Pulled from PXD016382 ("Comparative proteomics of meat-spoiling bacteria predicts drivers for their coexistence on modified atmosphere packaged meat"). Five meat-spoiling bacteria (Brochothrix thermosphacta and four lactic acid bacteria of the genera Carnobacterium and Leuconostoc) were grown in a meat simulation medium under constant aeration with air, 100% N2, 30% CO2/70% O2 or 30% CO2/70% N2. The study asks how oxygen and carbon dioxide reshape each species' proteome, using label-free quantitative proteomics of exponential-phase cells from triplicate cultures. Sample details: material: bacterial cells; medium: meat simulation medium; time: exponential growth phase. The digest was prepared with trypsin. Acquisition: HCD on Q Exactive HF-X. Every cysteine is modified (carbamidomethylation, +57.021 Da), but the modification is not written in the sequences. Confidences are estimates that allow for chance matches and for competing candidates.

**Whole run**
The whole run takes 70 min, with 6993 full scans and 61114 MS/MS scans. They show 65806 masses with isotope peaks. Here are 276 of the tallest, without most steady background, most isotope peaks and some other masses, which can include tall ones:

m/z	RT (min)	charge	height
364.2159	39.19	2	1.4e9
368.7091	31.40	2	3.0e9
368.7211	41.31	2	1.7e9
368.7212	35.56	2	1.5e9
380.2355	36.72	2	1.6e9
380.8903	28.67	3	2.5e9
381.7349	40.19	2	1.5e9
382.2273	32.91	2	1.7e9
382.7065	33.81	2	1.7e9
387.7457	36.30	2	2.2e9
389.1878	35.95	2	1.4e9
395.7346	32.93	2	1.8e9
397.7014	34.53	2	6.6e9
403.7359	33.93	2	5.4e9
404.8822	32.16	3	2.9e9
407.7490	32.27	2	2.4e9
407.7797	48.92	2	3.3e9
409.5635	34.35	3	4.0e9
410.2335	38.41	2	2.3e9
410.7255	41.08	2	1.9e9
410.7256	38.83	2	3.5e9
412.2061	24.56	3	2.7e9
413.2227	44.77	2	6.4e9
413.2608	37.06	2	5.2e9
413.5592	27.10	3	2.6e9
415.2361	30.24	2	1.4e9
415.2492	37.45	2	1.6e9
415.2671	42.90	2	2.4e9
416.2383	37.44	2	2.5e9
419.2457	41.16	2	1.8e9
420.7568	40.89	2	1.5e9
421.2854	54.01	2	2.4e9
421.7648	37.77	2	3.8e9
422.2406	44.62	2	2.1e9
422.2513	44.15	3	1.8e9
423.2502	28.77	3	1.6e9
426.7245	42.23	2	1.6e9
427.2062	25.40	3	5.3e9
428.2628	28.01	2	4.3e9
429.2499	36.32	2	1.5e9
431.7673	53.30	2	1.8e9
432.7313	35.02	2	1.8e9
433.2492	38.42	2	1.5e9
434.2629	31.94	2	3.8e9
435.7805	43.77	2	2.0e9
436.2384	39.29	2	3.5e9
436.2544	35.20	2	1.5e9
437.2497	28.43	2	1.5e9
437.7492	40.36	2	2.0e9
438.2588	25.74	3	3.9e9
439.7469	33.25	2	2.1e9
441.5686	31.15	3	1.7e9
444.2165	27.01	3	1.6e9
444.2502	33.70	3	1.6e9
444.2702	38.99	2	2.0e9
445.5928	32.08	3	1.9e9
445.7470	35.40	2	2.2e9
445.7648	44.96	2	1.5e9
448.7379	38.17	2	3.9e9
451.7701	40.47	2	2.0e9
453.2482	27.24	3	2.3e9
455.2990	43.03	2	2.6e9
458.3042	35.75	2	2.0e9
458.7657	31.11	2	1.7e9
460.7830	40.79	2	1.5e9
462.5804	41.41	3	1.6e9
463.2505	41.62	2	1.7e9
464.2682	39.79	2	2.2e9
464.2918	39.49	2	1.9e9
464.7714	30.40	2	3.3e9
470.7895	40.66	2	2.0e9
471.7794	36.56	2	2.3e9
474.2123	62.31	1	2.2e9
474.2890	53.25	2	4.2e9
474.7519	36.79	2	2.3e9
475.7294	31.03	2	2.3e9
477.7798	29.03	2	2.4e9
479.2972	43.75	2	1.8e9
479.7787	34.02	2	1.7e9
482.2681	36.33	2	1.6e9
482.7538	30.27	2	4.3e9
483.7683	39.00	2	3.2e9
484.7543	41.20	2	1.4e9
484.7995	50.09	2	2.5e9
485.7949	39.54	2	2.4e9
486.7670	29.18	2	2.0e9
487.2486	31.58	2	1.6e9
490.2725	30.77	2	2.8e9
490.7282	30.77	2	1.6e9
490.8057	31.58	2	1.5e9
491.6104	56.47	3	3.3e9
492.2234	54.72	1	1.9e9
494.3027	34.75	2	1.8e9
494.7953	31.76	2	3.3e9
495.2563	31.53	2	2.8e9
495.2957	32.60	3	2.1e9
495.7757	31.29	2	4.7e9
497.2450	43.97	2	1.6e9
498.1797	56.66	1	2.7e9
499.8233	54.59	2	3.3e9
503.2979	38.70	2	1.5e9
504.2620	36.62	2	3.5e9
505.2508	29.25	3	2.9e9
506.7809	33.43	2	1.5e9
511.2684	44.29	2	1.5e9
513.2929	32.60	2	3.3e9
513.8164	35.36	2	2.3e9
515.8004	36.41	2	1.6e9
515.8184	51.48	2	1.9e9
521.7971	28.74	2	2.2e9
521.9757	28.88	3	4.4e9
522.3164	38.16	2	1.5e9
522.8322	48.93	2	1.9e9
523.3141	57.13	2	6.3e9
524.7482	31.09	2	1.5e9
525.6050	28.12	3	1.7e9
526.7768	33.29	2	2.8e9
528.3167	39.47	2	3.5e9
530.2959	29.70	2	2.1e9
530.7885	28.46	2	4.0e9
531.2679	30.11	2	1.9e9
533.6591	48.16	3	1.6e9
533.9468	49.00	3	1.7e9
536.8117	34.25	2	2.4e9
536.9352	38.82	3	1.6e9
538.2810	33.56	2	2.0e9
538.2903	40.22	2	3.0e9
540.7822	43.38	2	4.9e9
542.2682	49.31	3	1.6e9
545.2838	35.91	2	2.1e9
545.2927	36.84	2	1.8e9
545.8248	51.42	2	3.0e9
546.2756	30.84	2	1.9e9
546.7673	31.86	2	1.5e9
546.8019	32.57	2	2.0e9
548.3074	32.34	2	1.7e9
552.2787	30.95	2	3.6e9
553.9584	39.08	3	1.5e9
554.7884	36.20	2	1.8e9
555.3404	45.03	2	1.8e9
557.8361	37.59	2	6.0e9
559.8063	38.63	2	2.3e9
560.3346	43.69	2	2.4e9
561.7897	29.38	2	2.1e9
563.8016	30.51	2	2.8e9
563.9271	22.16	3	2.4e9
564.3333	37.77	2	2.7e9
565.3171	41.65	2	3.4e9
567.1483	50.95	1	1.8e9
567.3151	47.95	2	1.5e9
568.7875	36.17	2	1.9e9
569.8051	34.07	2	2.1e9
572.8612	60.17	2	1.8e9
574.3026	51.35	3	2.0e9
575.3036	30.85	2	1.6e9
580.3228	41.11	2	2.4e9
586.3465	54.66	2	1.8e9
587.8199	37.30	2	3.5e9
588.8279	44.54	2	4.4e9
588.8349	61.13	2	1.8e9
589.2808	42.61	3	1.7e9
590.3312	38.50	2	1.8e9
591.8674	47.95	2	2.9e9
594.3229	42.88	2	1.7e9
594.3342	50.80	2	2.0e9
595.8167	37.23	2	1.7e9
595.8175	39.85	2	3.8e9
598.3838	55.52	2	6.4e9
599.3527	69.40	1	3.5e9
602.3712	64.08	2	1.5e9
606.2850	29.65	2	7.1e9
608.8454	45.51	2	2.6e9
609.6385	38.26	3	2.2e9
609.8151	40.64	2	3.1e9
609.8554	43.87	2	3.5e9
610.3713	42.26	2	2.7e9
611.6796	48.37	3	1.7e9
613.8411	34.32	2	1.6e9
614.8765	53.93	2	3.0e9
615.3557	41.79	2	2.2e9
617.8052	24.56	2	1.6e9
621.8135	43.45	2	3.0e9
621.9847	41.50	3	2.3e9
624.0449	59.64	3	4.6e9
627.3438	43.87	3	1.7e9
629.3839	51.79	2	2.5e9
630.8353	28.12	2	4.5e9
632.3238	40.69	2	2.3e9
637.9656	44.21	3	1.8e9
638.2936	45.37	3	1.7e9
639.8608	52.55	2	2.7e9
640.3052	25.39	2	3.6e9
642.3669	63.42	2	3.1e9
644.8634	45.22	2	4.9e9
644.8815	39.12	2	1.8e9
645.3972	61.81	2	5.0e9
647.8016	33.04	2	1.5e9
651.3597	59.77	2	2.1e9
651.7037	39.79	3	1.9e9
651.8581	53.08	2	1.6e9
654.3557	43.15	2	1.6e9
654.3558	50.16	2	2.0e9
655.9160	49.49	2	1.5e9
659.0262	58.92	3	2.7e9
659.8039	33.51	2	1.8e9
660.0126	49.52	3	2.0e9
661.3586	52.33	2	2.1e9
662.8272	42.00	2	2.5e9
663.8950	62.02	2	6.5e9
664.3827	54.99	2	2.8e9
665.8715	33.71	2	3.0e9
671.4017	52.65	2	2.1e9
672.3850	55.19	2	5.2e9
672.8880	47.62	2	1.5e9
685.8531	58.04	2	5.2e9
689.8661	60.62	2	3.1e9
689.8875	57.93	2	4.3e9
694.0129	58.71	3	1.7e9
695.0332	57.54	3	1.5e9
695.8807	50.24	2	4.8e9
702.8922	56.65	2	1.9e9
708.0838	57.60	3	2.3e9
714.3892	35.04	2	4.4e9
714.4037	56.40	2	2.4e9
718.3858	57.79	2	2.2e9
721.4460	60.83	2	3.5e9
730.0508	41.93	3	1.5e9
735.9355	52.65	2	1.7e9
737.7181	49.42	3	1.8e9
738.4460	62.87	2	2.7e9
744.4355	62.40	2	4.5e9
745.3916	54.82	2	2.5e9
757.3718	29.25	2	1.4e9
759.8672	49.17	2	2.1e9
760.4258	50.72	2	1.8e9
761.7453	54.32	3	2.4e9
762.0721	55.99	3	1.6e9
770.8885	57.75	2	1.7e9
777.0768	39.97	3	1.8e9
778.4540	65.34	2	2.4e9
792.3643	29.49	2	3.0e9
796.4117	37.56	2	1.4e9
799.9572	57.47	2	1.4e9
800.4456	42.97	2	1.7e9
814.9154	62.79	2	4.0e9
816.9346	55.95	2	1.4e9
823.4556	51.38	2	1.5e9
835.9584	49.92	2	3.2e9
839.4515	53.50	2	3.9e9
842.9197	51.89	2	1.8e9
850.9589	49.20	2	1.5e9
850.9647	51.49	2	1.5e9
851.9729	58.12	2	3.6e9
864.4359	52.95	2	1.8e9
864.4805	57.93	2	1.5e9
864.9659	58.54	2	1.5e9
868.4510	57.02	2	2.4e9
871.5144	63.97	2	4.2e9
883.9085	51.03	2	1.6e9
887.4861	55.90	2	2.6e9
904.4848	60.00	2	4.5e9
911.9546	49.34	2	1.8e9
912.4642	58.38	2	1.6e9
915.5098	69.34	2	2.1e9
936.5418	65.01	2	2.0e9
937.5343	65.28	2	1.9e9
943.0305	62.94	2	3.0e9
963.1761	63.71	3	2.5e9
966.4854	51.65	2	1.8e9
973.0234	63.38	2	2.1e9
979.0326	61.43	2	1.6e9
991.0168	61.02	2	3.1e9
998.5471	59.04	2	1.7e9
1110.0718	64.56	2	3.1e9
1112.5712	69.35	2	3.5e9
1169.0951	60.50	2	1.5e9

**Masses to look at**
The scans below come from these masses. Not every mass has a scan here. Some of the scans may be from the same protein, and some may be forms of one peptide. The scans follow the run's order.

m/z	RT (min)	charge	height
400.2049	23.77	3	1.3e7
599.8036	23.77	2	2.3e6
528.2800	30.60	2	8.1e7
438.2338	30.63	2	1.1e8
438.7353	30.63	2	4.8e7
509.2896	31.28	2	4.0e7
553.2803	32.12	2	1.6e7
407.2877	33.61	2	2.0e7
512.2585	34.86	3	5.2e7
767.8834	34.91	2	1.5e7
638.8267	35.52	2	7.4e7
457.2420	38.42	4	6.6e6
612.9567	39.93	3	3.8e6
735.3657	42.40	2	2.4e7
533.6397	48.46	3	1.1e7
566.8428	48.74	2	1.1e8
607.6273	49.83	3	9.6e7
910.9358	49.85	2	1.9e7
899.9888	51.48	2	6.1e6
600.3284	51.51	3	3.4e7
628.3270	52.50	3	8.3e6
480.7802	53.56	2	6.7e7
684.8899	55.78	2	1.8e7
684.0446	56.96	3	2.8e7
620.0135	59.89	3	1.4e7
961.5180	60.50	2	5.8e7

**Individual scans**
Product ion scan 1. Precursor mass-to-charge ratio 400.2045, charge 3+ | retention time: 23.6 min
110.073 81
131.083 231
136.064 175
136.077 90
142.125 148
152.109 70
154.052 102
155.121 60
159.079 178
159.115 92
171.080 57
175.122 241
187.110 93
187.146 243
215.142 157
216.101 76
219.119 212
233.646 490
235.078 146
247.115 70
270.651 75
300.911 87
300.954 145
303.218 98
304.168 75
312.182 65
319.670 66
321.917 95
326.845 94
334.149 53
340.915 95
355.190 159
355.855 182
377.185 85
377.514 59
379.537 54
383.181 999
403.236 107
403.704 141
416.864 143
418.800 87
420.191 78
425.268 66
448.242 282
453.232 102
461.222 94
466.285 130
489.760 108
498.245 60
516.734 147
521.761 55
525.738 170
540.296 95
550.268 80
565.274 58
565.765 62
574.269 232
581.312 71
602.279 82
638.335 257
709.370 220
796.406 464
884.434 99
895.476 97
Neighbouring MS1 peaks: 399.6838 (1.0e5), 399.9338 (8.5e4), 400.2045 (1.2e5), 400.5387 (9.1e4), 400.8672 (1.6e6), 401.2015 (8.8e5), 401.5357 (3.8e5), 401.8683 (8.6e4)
Annotation: 175.122 is y1 +R | 312.182 is y2 +H | 425.268 is y3 +L | 884.434 is y7 | 550.268 is y9^2 +SQ | 187.110 is b2 +VS | 159.115 is a2 | 110.073 is immonium H
Proposed peptides:
* VSQDTNELHR, very likely, 90%
Likely also present: ASM(+15.99)VSAGDYKR [z=3] - 159.079 is b2 | 303.218 is y2 | 466.285 is y3 | 581.312 is y4 | 638.335 is y5 | 709.370 is y6 | 796.406 is y7 | 895.476 is y8

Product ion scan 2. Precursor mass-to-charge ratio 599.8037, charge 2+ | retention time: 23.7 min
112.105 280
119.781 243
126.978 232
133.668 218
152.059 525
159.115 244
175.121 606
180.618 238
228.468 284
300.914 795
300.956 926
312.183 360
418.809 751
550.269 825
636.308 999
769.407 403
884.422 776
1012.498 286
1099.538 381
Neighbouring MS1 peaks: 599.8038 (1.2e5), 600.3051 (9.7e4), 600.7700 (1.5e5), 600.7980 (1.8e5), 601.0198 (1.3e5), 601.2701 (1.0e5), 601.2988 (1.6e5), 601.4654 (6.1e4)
Same neutral mass as scan 1, at another charge and at about the same time. Shared peaks include scan 1's y1, y2 and y9^2.
Annotation: 175.121 is y1 +R | 312.183 is y2 +H | 769.407 is y6 | 1012.498 is y8 +QD | 1099.538 is y9 +S | 550.269 is y9^2 | 159.115 is a2
Proposed peptides:
* VSQDTNELHR, near certain, 99%

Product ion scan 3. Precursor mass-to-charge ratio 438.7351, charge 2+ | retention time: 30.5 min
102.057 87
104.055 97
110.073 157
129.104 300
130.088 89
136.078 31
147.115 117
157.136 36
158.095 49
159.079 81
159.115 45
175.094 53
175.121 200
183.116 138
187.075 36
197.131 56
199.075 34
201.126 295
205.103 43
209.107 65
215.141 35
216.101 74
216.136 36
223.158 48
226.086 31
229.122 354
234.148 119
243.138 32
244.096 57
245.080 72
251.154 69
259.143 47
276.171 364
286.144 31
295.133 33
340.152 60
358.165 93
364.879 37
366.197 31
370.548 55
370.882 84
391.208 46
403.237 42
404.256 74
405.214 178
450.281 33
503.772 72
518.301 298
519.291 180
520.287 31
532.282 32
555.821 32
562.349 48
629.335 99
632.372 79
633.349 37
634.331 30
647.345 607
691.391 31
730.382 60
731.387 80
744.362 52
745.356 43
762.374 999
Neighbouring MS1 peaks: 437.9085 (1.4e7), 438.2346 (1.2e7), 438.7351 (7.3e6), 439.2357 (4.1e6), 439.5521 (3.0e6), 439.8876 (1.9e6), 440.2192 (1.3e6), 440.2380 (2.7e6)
Annotation: 175.121 is y1 +R | 276.171 is y2 +T | 405.214 is y3 +E | 518.301 is y4 +L | 647.345 is y5 +E | 762.374 is y6 +D | 229.122 is b2 +ID | 358.165 is b3 +E | 158.095 is y1-NH3 | 259.143 is y2-NH3 | 629.335 is y5-H2O | 744.362 is y6-H2O | 340.152 is b3-H2O | 201.126 is a2 | 215.141 is internal EL-CO | 243.138 is internal EL | 245.080 is internal DE | 102.057 is immonium E
Proposed peptides:
* IDELETR at M+1, near certain, 99%

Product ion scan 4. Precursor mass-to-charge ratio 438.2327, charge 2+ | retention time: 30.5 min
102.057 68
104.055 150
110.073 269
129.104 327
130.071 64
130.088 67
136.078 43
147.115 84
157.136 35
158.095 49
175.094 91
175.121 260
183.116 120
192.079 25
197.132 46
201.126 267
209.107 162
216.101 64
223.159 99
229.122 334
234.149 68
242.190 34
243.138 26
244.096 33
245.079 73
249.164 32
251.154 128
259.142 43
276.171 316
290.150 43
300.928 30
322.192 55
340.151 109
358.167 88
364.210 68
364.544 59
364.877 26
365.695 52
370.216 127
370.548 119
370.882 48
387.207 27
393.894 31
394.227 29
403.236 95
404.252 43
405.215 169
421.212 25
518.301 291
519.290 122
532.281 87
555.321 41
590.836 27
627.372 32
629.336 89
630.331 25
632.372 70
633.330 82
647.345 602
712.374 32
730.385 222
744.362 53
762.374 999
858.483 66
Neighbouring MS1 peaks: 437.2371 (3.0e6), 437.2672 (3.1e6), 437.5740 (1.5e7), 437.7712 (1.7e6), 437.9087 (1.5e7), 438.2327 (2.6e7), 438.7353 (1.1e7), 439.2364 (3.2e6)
Annotation: 175.121 is y1 +R | 276.171 is y2 +T | 405.215 is y3 +E | 518.301 is y4 +L | 647.345 is y5 +E | 762.374 is y6 +D | 229.122 is b2 +ID | 358.167 is b3 +E | 158.095 is y1-NH3 | 259.142 is y2-NH3 | 387.207 is y3-H2O | 629.336 is y5-H2O | 744.362 is y6-H2O | 201.126 is a2 | 243.138 is internal EL | 245.079 is internal DE | 102.057 is immonium E
Proposed peptides:
* IDELETR, near certain, 99%

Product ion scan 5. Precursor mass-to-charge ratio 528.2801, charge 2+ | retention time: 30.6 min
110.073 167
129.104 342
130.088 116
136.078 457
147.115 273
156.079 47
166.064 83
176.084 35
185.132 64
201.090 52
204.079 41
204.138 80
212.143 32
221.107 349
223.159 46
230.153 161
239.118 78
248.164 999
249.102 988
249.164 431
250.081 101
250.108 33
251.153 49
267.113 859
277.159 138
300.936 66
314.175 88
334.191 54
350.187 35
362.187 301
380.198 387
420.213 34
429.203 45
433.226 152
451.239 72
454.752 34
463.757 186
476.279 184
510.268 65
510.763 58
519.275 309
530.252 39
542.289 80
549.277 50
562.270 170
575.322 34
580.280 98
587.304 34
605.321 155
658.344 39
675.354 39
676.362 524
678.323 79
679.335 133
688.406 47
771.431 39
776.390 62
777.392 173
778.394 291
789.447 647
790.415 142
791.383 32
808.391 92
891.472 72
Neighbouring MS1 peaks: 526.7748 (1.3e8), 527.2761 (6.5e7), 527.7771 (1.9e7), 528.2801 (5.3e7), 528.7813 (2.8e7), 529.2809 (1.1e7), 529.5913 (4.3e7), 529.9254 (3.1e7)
Annotation: 147.115 is y1 +K | 248.164 is y2 +T | 476.279 is y4 +LD | 605.321 is y5 +E | 676.362 is y6 +A | 789.447 is y7 +L | 463.757 is y8^2 +H | 267.113 is b2 +EH | 380.198 is b3 +L | 451.239 is b4 +A | 580.280 is b5 +E | 808.391 is b7 +LD | 129.104 is y1-H2O | 130.088 is y1-NH3 | 230.153 is y2-H2O | 658.344 is y6-H2O | 771.431 is y7-H2O | 454.752 is y8-H2O^2 | 249.102 is b2-H2O | 362.187 is b3-H2O | 433.226 is b4-H2O | 562.270 is b5-H2O | 675.354 is b6-H2O | 239.118 is a2 | 519.275 is p-H2O^2 | 185.132 is internal LA | 201.090 is internal AE | 223.159 is internal HL-CO | 251.153 is internal HL | 314.175 is internal LAE | 429.203 is internal AELD | 110.073 is immonium H
Proposed peptides:
* EHLAELDTK, near certain, 99%

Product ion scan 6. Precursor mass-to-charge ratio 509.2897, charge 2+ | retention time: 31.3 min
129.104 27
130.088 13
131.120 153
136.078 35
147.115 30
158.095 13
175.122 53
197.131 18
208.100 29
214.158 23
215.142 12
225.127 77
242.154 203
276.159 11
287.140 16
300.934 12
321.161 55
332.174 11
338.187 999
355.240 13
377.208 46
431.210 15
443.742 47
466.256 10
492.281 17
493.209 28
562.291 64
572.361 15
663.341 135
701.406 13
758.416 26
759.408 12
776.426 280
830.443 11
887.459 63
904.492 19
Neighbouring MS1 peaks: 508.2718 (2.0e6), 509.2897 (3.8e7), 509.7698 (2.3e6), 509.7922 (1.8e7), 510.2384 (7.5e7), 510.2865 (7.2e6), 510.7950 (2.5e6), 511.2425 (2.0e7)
Annotation: 147.115 is y1 +K | 276.159 is y2 +E | 377.208 is y3 +T | 562.291 is y5 +GQ | 663.341 is y6 +T | 332.174 is y6^2 | 776.426 is y7 +L | 904.492 is y8 +Q | 242.154 is b2 +LQ | 355.240 is b3 +L | 129.104 is y1-H2O | 130.088 is y1-NH3 | 758.416 is y7-H2O | 887.459 is y8-NH3 | 443.742 is y8-H2O^2 | 225.127 is b2-NH3 | 214.158 is a2 | 197.131 is internal LT-H2O | 215.142 is internal LT | 287.140 is internal TGQ
Proposed peptides:
* LQLTGQTEK, near certain, 99%

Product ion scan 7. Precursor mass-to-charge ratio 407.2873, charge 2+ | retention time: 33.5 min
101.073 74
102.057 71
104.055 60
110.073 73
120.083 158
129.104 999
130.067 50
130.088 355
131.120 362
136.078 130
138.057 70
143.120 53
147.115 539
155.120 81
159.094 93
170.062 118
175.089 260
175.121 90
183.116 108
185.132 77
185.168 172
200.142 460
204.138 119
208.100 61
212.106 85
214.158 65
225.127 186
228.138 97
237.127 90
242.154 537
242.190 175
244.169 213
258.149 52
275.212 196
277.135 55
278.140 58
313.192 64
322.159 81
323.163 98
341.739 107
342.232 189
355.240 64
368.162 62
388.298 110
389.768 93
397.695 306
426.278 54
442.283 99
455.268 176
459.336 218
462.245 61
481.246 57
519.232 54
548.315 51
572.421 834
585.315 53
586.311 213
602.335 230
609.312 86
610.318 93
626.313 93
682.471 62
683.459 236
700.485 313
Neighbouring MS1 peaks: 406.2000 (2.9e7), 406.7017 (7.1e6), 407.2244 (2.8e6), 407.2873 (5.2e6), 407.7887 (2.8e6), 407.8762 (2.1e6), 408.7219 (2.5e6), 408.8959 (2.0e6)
Annotation: 147.115 is y1 +K | 275.212 is y2 +K | 388.298 is y3 +L | 459.336 is y4 +A | 572.421 is y5 +L | 700.485 is y6 +Q | 242.154 is b2 +IQ | 355.240 is b3 +L | 426.278 is b4 +A | 129.104 is y1-H2O | 130.088 is y1-NH3 | 683.459 is y6-NH3 | 342.232 is y6-NH3^2 | 225.127 is b2-NH3 | 214.158 is a2 | 313.192 is internal QLA | 101.073 is immonium Q
Proposed peptides:
* IQLALKK, near certain, 99%

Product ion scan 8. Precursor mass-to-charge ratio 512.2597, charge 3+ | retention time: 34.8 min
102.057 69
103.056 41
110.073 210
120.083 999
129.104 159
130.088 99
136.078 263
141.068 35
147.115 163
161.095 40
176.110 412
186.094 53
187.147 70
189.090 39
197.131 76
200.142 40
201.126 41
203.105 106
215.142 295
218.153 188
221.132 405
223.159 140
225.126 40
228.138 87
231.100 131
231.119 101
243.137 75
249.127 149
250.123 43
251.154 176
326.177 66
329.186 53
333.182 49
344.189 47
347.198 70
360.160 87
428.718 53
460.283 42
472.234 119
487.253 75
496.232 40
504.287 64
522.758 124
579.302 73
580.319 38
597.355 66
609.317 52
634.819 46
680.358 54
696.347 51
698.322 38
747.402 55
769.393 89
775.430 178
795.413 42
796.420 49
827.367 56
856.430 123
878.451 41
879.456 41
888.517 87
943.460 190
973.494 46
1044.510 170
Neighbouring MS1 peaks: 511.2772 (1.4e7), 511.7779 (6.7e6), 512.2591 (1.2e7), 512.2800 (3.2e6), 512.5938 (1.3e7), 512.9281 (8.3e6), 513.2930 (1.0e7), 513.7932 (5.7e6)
Annotation: 147.115 is y1 +K | 218.153 is y2 +A | 347.198 is y3 +E | 460.283 is y4 +I | 769.393 is y7 +GDH | 856.430 is y8 +S | 428.718 is y8^2 | 943.460 is y9 +S | 472.234 is y9^2 | 1044.510 is y10 +T | 522.758 is y10^2 | 579.302 is y11^2 +L | 249.127 is b2 +FT | 129.104 is y1-H2O | 130.088 is y1-NH3 | 200.142 is y2-H2O | 201.126 is y2-NH3 | 329.186 is y3-H2O | 580.319 is y5-NH3 | 634.819 is y12-H2O^2 | 231.119 is b2-H2O | 360.160 is b3-H2O | 221.132 is a2 | 161.095 is internal TS-CO | 187.147 is internal LT-CO | 189.090 is internal TS | 197.131 is internal LT-H2O | 203.105 is internal TE-CO | 215.142 is internal LT | 223.159 is internal HI-CO | 225.126 is internal EL-H2O | 231.100 is internal TE | 243.137 is internal EL | 251.154 is internal HI | 326.177 is internal TEL-H2O | 344.189 is internal TEL | 102.057 is immonium E | 110.073 is immonium H | 120.083 is immonium F
Proposed peptides:
* FTELTSSGDHIEAK, near certain, 99%

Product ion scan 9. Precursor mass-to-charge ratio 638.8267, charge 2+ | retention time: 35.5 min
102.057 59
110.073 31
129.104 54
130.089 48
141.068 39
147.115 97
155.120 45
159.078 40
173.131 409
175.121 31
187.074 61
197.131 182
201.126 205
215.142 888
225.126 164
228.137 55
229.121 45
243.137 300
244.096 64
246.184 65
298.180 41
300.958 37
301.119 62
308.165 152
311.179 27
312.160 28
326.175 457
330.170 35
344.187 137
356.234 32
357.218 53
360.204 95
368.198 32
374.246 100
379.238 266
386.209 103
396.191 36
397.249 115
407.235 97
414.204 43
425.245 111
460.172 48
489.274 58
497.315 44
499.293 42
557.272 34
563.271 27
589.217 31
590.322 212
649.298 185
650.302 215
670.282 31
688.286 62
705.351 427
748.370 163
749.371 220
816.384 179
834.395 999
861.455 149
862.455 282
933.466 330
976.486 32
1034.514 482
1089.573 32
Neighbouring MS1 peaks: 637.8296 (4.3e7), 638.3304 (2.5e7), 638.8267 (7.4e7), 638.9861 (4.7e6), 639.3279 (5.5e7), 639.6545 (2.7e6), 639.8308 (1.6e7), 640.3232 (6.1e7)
Annotation: 147.115 is y1 +K | 246.184 is y2 +V | 374.246 is y3 +Q | 489.274 is y4 +D | 590.322 is y5 +T | 705.351 is y6 +D | 834.395 is y7 +E | 933.466 is y8 +V | 1034.514 is y9 +T | 243.137 is b2 +EL | 344.187 is b3 +T | 129.104 is y1-H2O | 130.089 is y1-NH3 | 356.234 is y3-H2O | 357.218 is y3-NH3 | 816.384 is y7-H2O | 225.126 is b2-H2O | 326.175 is b3-H2O | 425.245 is b4-H2O | 102.057 is a1 | 215.142 is a2 | 173.131 is internal TV-CO | 201.126 is internal TV | 228.137 is internal QV | 229.121 is internal VE | 312.160 is internal TVE-H2O | 330.170 is internal TVE | 460.172 is internal DTDQ
Proposed peptides:
* ELTVEDTDQVK, near certain, 99%
Likely also present: GEGGILVSSDGQR [z=2] - 175.121 is y1 | 187.074 is b2 | 244.096 is b3 | 301.119 is b4 | 360.204 is y3 | 414.204 is b5 | 649.298 is y6 | 748.370 is y7 | 861.455 is y8

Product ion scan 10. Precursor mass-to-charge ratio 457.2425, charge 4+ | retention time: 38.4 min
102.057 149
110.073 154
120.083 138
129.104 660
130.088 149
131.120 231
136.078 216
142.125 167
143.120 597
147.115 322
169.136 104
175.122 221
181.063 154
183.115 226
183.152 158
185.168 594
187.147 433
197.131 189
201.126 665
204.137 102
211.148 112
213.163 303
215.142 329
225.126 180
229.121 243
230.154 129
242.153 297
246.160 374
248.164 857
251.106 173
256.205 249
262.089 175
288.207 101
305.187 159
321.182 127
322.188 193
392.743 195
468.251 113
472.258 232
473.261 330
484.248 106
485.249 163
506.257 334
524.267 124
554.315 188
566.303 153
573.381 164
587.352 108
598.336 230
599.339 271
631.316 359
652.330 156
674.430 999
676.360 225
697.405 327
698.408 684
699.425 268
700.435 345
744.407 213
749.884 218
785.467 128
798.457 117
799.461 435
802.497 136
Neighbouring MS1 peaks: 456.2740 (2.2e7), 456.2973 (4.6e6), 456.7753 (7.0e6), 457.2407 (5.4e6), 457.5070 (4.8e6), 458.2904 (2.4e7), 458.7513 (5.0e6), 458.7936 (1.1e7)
Relative to scan 5, this peptide measures about 770.40 Da heavier. The peaks in common include that scan's y1, y2 and y6.
Annotation: 147.115 is y1 +K | 248.164 is y2 +T | 676.360 is y6 | 749.884 is y13^2 | 229.121 is b2 +VE | 129.104 is y1-H2O | 130.088 is y1-NH3 | 230.154 is y2-H2O | 201.126 is a2 | 102.057 is immonium E | 110.073 is immonium H
Proposed peptides:
* VEVDEAKEHLAELDTK, very likely, 90%

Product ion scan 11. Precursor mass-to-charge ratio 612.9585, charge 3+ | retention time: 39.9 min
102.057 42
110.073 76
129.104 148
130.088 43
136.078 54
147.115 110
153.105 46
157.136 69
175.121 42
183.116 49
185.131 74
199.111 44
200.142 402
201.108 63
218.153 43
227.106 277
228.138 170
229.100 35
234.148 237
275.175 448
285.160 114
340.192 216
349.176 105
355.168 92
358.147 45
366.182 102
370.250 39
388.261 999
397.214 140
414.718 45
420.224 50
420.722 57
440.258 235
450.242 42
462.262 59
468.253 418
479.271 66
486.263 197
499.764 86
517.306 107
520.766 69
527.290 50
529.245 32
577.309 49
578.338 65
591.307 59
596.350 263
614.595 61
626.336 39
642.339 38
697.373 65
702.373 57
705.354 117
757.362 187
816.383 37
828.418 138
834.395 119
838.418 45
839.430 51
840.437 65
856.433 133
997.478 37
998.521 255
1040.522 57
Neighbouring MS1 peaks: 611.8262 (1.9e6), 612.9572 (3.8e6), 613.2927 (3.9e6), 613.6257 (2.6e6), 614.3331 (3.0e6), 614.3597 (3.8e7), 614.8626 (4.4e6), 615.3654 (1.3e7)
Annotation: 147.115 is y1 +K | 234.148 is y2 +S | 349.176 is y3 +D | 462.262 is y4 +I | 591.307 is y5 +E | 705.354 is y6 +N | 834.395 is y7 +E | 366.182 is b3 +IDH | 479.271 is b4 +L | 642.339 is b5 +Y | 757.362 is b6 +D | 856.433 is b7 +V | 129.104 is y1-H2O | 130.088 is y1-NH3 | 816.383 is y7-H2O | 838.418 is b7-H2O | 102.057 is immonium E | 110.073 is immonium H | 136.078 is immonium Y
Proposed peptides:
* IDHLYDVM(+15.99)ENEIDSK, near certain, 99%
Likely also present: NIGIMAHVDAGK [z=2] - 228.138 is b2 | 275.175 is y3 | 285.160 is b3 | 626.336 is y6 | 697.373 is y7 | 828.418 is y8 | 998.521 is y10

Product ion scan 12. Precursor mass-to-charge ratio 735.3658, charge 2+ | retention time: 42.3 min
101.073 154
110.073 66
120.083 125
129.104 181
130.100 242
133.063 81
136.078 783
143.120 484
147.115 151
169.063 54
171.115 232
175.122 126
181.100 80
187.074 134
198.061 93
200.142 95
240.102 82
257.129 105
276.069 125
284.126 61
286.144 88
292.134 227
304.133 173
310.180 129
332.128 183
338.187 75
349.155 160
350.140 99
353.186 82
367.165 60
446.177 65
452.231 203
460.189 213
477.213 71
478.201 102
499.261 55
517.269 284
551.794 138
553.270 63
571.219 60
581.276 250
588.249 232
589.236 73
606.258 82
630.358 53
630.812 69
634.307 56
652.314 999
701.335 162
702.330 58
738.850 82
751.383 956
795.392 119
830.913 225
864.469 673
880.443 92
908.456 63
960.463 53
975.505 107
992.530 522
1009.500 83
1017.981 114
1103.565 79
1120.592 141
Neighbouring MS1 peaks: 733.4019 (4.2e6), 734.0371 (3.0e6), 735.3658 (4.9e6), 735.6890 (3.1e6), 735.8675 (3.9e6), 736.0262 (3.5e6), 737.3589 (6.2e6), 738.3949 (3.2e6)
Annotation: 175.122 is y1 +R | 338.187 is y2 +Y | 452.231 is y3 +N | 581.276 is y4 +E | 652.314 is y5 +A | 751.383 is y6 +V | 864.469 is y7 +L | 992.530 is y8 +Q | 1120.592 is y9 +Q | 187.074 is b2 +EG | 350.140 is b3 +Y | 478.201 is b4 +Q | 606.258 is b5 +Q | 634.307 is y5-H2O | 975.505 is y8-NH3 | 1103.565 is y9-NH3 | 551.794 is y9-H2O^2 | 169.063 is b2-H2O | 332.128 is b3-H2O | 460.189 is b4-H2O | 588.249 is b5-H2O | 589.236 is b5-NH3 | 701.335 is b6-H2O | 143.120 is internal VA-CO | 171.115 is internal VA | 257.129 is internal QQ | 292.134 is internal YQ | 349.155 is internal GYQ | 477.213 is internal GYQQ | 101.073 is immonium Q | 136.078 is immonium Y
Proposed peptides:
* EGYQQLVAENYR, near certain, 99%

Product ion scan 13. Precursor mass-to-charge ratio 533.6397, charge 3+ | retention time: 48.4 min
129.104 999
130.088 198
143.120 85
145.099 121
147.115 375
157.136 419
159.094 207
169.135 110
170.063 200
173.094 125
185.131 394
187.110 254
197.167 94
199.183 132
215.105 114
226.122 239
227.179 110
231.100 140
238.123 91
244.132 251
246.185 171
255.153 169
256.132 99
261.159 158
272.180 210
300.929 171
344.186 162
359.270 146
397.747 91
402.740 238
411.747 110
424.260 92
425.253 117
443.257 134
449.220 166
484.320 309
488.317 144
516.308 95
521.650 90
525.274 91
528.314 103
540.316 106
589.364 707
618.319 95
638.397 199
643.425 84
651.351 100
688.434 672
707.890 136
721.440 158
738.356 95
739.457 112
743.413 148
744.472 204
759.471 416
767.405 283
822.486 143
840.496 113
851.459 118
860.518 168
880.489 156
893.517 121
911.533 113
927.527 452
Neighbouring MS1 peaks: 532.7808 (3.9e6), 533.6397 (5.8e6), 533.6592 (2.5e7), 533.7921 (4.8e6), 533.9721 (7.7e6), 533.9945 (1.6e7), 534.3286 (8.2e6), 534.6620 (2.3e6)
Annotation: 147.115 is y1 +K | 261.159 is y2 +N | 618.319 is y5 +DEI | 927.527 is y8 +PVI | 528.314 is y9^2 +K | 651.351 is y11^2 +MD | 707.890 is y12^2 +L | 743.413 is y13^2 +A | 185.131 is b2 +IA | 129.104 is y1-H2O | 130.088 is y1-NH3 | 244.132 is y2-NH3 | 157.136 is a2
Proposed peptides:
* IALMDKPVIDEINK, near certain, 99%
Likely also present: KLLEPGTTAVTELVK [z=3] - 246.185 is y2 | 359.270 is y3 | 484.320 is b4 | 488.317 is y4 | 589.364 is y5 | 638.397 is b6 | 688.434 is y6 | 759.471 is y7 | 840.496 is b8 | 860.518 is y8 | 911.533 is b9

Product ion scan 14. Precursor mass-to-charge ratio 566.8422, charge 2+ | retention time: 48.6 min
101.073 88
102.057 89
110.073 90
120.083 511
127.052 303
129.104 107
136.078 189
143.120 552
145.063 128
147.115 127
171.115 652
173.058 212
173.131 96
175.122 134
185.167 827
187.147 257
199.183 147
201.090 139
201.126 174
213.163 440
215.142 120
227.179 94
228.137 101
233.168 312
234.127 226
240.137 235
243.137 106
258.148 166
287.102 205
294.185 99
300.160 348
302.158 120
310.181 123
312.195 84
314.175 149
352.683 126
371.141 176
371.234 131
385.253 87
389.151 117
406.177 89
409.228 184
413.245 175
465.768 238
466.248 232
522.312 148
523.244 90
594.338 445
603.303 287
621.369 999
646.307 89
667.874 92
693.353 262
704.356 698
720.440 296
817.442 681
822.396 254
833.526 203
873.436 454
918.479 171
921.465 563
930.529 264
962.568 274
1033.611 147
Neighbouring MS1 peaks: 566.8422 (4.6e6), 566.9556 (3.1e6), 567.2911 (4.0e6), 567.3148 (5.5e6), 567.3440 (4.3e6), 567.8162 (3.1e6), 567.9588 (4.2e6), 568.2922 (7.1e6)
Annotation: 147.115 is y1 +K | 310.181 is y2 +Y | 621.369 is y5 +PTI | 720.440 is y6 +V | 833.526 is y7 +L | 962.568 is y8 +E | 1033.611 is y9 +A | 171.115 is b2 +VA | 300.160 is b3 +E | 413.245 is b4 +L | 129.104 is y1-H2O | 143.120 is a2 | 385.253 is a4 | 294.185 is internal PTI-H2O | 312.195 is internal PTI | 314.175 is internal AEL | 102.057 is immonium E | 136.078 is immonium Y
Proposed peptides:
* VAELVPTIYK, near certain, 99%
Likely also present: VIVEGINMMK [z=2] - 213.163 is b2 | 523.244 is y4 | 693.353 is y6 | 822.396 is y7 | 921.465 is y8

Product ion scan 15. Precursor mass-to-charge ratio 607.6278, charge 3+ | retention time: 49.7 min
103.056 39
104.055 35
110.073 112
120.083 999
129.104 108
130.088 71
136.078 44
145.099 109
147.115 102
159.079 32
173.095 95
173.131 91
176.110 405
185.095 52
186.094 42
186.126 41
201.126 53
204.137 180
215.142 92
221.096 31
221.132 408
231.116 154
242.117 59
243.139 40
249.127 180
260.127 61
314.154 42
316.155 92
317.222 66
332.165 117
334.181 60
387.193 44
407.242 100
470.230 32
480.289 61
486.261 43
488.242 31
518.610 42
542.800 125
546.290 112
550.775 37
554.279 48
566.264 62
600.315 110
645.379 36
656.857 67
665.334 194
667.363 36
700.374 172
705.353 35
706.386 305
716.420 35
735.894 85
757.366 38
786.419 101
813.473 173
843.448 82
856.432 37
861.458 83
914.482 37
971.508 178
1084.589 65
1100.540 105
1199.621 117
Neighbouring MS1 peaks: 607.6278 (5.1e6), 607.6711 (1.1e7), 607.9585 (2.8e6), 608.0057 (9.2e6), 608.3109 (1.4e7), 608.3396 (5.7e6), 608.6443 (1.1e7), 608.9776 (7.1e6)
Relative to scan 11, this peptide measures about 15.99 Da lighter. Shared peaks include that scan's b6, b7, y1 and y6.
Annotation: 147.115 is y1 +K | 705.353 is y6 | 757.366 is b6 | 856.432 is b7 +V | 130.088 is y1-NH3 | 201.126 is a2 | 104.055 is immonium M | 110.073 is immonium H | 136.078 is immonium Y
Proposed peptides:
* IDHLYDVMENEIDSK, very likely, 90%

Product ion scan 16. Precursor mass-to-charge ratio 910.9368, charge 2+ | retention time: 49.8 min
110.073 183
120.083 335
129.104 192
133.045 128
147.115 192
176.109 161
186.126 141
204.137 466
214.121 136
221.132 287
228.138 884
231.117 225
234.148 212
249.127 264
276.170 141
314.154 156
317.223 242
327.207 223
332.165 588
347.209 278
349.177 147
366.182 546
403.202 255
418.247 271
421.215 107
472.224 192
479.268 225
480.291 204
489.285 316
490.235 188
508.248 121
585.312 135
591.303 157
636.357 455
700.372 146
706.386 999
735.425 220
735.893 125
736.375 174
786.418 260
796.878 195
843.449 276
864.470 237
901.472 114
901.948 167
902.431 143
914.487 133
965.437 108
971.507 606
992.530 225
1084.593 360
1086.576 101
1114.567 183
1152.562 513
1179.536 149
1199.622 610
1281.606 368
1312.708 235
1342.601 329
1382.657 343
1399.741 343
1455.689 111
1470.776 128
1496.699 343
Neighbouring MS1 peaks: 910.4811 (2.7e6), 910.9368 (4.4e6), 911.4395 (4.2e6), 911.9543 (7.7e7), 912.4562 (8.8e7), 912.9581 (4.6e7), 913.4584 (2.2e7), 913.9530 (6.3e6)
Compared with scan 11, the neutral mass is about 15.99 Da lighter. Shared peaks include scan 11's b3, b4, y1, y2, y3 and y5.
Annotation: 147.115 is y1 +K | 234.148 is y2 +S | 349.177 is y3 +D | 591.303 is y5 +EI | 965.437 is y8 +MEN | 1179.536 is y10 +DV | 1342.601 is y11 +Y | 1455.689 is y12 +L | 796.878 is y13^2 +H | 366.182 is b3 +IDH | 479.268 is b4 +L | 129.104 is y1-H2O | 110.073 is immonium H
Proposed peptides:
* IDHLYDVMENEIDSK, near certain, 99%

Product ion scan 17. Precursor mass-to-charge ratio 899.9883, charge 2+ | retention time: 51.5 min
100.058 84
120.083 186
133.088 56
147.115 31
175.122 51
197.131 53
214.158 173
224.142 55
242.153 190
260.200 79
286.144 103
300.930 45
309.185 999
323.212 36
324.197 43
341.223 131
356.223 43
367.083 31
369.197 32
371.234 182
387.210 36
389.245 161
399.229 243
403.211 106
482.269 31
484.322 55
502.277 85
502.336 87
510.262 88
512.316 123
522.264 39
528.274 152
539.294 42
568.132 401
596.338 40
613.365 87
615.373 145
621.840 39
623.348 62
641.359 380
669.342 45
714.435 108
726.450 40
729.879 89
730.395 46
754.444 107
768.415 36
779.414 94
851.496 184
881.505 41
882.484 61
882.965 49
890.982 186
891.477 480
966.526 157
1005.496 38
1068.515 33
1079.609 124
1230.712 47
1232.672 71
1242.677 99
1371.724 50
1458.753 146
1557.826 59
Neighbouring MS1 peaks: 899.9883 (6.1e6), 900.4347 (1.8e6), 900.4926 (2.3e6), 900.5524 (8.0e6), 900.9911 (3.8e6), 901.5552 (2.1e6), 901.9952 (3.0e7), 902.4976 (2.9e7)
Annotation: 175.122 is y1 +R | 403.211 is y3 +NN | 502.277 is y4 +V | 714.435 is y6 +VI | 851.496 is y7 +H | 966.526 is y8 +D | 1079.609 is y9 +L | 1242.677 is y10 +Y | 621.840 is y10^2 | 1371.724 is y11 +E | 1458.753 is y12 +S | 729.879 is y12^2 | 1557.826 is y13 +V | 779.414 is y13^2 | 242.153 is b2 +QL | 341.223 is b3 +V | 224.142 is b2-H2O | 323.212 is b3-H2O | 324.197 is b3-NH3 | 539.294 is b5-H2O | 1068.515 is b9-NH3 | 214.158 is a2 | 890.982 is p-H2O^2 | 891.477 is p-NH3^2
Proposed peptides:
* QLVSEYLDHVIVNNR, near certain, 99%

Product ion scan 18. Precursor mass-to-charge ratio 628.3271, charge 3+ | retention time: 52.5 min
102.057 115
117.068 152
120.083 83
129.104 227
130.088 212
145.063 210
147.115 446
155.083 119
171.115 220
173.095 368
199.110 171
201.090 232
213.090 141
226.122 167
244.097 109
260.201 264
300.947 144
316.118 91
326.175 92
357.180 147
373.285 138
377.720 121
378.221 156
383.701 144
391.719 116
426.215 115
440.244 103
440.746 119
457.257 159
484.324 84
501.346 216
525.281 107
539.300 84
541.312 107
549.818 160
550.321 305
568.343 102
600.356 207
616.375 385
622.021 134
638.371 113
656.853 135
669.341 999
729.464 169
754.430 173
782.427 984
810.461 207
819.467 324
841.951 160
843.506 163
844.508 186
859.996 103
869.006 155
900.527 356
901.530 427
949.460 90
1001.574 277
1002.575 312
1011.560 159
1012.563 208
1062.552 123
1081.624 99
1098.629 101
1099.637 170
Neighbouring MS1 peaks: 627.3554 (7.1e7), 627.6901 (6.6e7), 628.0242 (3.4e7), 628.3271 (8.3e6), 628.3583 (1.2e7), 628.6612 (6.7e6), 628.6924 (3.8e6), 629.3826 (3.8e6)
Annotation: 147.115 is y1 +K | 260.201 is y2 +I | 949.460 is y8 | 1062.552 is y9 +I | 656.853 is y11^2 +HI | 841.951 is y15^2 | 201.090 is b2 +AE | 316.118 is b3 +D | 129.104 is y1-H2O | 130.088 is y1-NH3 | 173.095 is a2 | 102.057 is immonium E
Proposed peptides:
* AEDAALHIINETEESIK, very likely, 90%
Likely also present: GSVGRPDLPTGNLDQLLK [z=3] - 145.063 is b2 | 373.285 is y3 | 457.257 is b5 | 501.346 is y4 | 616.375 is y5 | 669.341 is b7 | 729.464 is y6 | 782.427 is b8 | 843.506 is y7 | 900.527 is y8 | 1001.574 is y9 | 1098.629 is y10

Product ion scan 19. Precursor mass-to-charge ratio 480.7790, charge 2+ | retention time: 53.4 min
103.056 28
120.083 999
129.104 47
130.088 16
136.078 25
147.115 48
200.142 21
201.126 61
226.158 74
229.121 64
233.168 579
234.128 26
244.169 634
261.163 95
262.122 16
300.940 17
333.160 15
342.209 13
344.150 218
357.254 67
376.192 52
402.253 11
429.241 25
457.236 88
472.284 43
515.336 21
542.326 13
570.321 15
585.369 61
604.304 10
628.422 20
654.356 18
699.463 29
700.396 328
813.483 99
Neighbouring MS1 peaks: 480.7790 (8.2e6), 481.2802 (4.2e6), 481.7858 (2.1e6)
Annotation: 147.115 is y1 +K | 244.169 is y2 +P | 357.254 is y3 +I | 472.284 is y4 +D | 585.369 is y5 +I | 700.396 is y6 +D | 813.483 is y7 +L | 261.163 is b2 +FL | 376.192 is b3 +D | 604.304 is b5 +ID | 129.104 is y1-H2O | 130.088 is y1-NH3 | 226.158 is y2-H2O | 233.168 is a2 | 201.126 is internal LD-CO | 229.121 is internal LD | 342.209 is internal LDI | 344.150 is internal DID | 457.236 is internal LDID | 120.083 is immonium F
Proposed peptides:
* FLDIDIPK, near certain, 99%
Likely also present: NFAIIGLGR [z=2] - 262.122 is b2 | 333.160 is b3 | 402.253 is y4 | 515.336 is y5 | 628.422 is y6 | 699.463 is y7

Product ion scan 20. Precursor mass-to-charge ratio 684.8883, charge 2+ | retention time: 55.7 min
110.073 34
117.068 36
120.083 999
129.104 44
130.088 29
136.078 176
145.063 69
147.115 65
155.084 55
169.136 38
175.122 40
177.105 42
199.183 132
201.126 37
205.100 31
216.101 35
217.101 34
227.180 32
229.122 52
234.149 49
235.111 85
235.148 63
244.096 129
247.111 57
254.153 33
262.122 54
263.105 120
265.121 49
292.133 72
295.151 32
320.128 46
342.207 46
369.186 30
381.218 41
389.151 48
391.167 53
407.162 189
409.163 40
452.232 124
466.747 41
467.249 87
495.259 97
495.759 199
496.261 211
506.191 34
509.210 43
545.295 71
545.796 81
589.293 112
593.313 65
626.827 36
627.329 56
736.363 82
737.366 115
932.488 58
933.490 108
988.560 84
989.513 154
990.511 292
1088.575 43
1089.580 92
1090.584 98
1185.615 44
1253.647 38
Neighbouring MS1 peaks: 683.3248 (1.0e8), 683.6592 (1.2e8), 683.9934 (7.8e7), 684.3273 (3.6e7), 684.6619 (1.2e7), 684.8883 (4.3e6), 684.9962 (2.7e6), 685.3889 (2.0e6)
Annotation: 147.115 is y1 +K | 234.149 is y2 +S | 381.218 is y3 +F | 988.560 is b8 | 130.088 is y1-NH3 | 120.083 is immonium F
Proposed peptides:
* RLTFLELDFSK, very likely, 90%

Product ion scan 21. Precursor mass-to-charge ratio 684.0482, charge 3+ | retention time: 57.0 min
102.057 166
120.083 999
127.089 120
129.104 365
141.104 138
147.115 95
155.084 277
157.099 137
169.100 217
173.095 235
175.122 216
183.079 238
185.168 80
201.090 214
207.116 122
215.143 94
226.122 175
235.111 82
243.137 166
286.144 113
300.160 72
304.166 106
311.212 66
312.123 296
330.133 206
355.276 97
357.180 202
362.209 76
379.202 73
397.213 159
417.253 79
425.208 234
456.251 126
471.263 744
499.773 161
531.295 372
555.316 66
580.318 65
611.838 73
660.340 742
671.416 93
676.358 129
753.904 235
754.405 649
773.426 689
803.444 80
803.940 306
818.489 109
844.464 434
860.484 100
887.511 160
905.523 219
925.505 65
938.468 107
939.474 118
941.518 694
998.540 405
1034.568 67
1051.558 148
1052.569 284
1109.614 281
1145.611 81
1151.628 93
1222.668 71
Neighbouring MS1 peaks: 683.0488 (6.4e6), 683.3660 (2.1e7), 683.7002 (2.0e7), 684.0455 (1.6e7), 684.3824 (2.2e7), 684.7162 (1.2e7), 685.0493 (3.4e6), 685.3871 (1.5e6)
Annotation: 175.122 is y1 +R | 304.166 is y2 +E | 417.253 is y3 +L | 531.295 is y4 +N | 660.340 is y5 +E | 773.426 is y6 +L | 844.464 is y7 +A | 941.518 is y8 +P | 471.263 is y8^2 | 998.540 is y9 +G | 499.773 is y9^2 | 1145.611 is y10 +F | 355.276 is b3 +KLL | 671.416 is b6 +TQS | 818.489 is b7 +F | 905.523 is b8 +S | 1109.614 is b10 +FG | 555.316 is b10^2 | 887.511 is b8-H2O | 127.089 is internal GP-CO | 141.104 is internal PA-CO | 155.084 is internal GP | 169.100 is internal PA | 207.116 is internal SF-CO | 215.143 is internal LT | 226.122 is internal GPA | 235.111 is internal SF | 243.137 is internal LE | 357.180 is internal LEN | 102.057 is immonium E | 120.083 is immonium F
Proposed peptides:
* KLLTQSFSFGPALENLER, near certain, 99%
Likely also present: EAELVGVEAVIDKDFASQK [z=3] - 147.115 is y1 | 201.090 is b2 | 330.133 is b3 | 362.209 is y3 | 580.318 is y5 | 938.468 is y8 | 1051.558 is y9

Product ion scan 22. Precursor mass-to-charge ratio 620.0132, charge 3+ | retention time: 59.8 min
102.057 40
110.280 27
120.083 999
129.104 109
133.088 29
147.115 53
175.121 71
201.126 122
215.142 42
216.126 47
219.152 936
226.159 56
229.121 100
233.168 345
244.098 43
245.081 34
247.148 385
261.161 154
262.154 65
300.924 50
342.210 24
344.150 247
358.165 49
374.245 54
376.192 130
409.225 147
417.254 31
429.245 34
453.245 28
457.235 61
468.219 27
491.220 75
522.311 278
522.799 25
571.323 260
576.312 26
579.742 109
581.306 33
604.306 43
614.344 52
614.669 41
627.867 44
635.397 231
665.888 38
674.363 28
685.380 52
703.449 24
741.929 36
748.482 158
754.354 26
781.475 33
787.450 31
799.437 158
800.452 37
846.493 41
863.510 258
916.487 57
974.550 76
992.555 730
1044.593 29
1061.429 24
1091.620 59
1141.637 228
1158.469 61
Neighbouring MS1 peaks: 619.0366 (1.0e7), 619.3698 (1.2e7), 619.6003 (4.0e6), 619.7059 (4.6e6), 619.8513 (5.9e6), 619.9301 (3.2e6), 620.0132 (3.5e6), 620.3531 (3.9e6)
Compared with scan 19, this peptide measures about 897.47 Da heavier. Shared peaks include scan 19's b2, b3 and b5. Moved by the same mass: scan 19's y1 to 1044.593 (y8 here), y2 to 1141.637 (y9 here).
Annotation: 175.121 is y1 +R | 417.254 is y3 +IE | 674.363 is y5 +QE | 787.450 is y6 +I | 916.487 is y7 +E | 1044.593 is y8 +K | 522.799 is y8^2 | 1141.637 is y9 +P | 571.323 is y9^2 | 627.867 is y10^2 +I | 685.380 is y11^2 +D | 741.929 is y12^2 +I | 799.437 is y13^2 +D | 261.161 is b2 +FL | 376.192 is b3 +D | 604.306 is b5 +ID | 233.168 is a2 | 576.312 is a5 | 342.210 is internal LDI | 344.150 is internal DID | 457.235 is internal LDID | 102.057 is immonium E | 120.083 is immonium F
Proposed peptides:
* FLDIDIPKEIQEIER, near certain, 99%
Likely also present: FVEDLILFSR [z=2] - 247.148 is b2 | 262.154 is y2 | 409.225 is y3 | 491.220 is b4 | 522.311 is y4 | 635.397 is y5 | 748.482 is y6 | 863.510 is y7 | 992.555 is y8 | 1091.620 is y9

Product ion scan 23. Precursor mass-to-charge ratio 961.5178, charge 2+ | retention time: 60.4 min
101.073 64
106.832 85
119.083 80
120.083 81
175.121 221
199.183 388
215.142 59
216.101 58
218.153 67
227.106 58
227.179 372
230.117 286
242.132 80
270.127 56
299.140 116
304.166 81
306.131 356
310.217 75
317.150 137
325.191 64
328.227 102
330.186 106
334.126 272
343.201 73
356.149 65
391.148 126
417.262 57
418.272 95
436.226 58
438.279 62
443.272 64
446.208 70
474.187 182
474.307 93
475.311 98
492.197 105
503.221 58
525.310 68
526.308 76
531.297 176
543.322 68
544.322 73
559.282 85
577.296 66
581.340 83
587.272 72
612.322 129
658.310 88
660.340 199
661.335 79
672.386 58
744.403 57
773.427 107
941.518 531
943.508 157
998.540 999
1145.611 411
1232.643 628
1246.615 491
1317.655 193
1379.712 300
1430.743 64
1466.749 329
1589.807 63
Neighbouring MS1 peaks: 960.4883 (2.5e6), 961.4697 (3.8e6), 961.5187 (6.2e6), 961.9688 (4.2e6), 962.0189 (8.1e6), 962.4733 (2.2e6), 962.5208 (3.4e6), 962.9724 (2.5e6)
Compared with scan 21, the neutral mass is about 128.10 Da lighter. Recurring here: that scan's y1, y2, y4, y5, y6, y8, y9 and y10. Shifted by that mass: that scan's b3 to 227.179 (b2 here), b6 to 543.322 (b5 here).
Annotation: 175.121 is y1 +R | 304.166 is y2 +E | 531.297 is y4 +NL | 660.340 is y5 +E | 773.427 is y6 +L | 941.518 is y8 +PA | 998.540 is y9 +G | 1145.611 is y10 +F | 1232.643 is y11 +S | 1379.712 is y12 +F | 1466.749 is y13 +S | 227.179 is b2 +LL | 328.227 is b3 +T | 543.322 is b5 +QS | 310.217 is b3-H2O | 438.279 is b4-H2O | 525.310 is b5-H2O | 672.386 is b6-H2O | 199.183 is a2 | 215.142 is internal LT | 216.101 is internal QS | 230.117 is internal TQ | 299.140 is internal TQS-H2O | 317.150 is internal TQS | 325.191 is internal LTQ-H2O | 343.201 is internal LTQ | 101.073 is immonium Q | 120.083 is immonium F
Proposed peptides:
* LLTQSFSFGPALENLER, near certain, 99%
Likely also present: M(+15.99)WGTLAPEEFYYSIAK [z=2] - 218.153 is y2 | 334.126 is b2 | 391.148 is b3 | 418.272 is y4 | 492.197 is b4 | 581.340 is y5 | 744.403 is y6 | 1246.615 is y10 | 1317.655 is y11 | 1430.743 is y12

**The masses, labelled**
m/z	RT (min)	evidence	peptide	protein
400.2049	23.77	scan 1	VSQDTNELHR	ezrA
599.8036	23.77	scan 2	VSQDTNELHR	ezrA
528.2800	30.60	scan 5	EHLAELDTK	ezrA
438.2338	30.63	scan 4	IDELETR	ezrA
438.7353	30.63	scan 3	IDELETR at M+1	ezrA
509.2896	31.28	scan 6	LQLTGQTEK	ezrA
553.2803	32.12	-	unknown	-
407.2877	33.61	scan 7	IQLALKK	ezrA
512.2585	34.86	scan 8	FTELTSSGDHIEAK	ezrA
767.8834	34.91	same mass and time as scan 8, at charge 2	FTELTSSGDHIEAK	ezrA
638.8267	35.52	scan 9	ELTVEDTDQVK	ezrA
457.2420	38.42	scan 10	VEVDEAKEHLAELDTK	ezrA
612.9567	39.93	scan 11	IDHLYDVM(+15.99)ENEIDSK	ezrA
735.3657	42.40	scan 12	EGYQQLVAENYR	ezrA
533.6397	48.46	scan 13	IALMDKPVIDEINK	ezrA
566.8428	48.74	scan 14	VAELVPTIYK	ezrA
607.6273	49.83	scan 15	IDHLYDVMENEIDSK	ezrA
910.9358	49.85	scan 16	IDHLYDVMENEIDSK	ezrA
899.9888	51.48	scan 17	QLVSEYLDHVIVNNR	ezrA
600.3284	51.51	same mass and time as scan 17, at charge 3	QLVSEYLDHVIVNNR	ezrA
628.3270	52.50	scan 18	AEDAALHIINETEESIK	ezrA
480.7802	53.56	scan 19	FLDIDIPK	ezrA
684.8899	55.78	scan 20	RLTFLELDFSK	ezrA
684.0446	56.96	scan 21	KLLTQSFSFGPALENLER	ezrA
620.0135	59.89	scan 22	FLDIDIPKEIQEIER	ezrA
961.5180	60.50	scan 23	LLTQSFSFGPALENLER	ezrA

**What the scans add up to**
- Scans 1, 2, 3, 4, 5, 6, 7, 8, 9, 10, 11, 12, 13, 14, 15, 16, 17, 18, 19, 20, 21, 22 and 23: 19 peptides of Septation ring formation regulator EzrA (ezrA, A0A7Z8CXH2). These scans cover residues 32-38, 40-53, 57-65, 107-123, 125-131, 156-198, 204-234, 238-264, 276-306 and 314-328 of its 571 residues.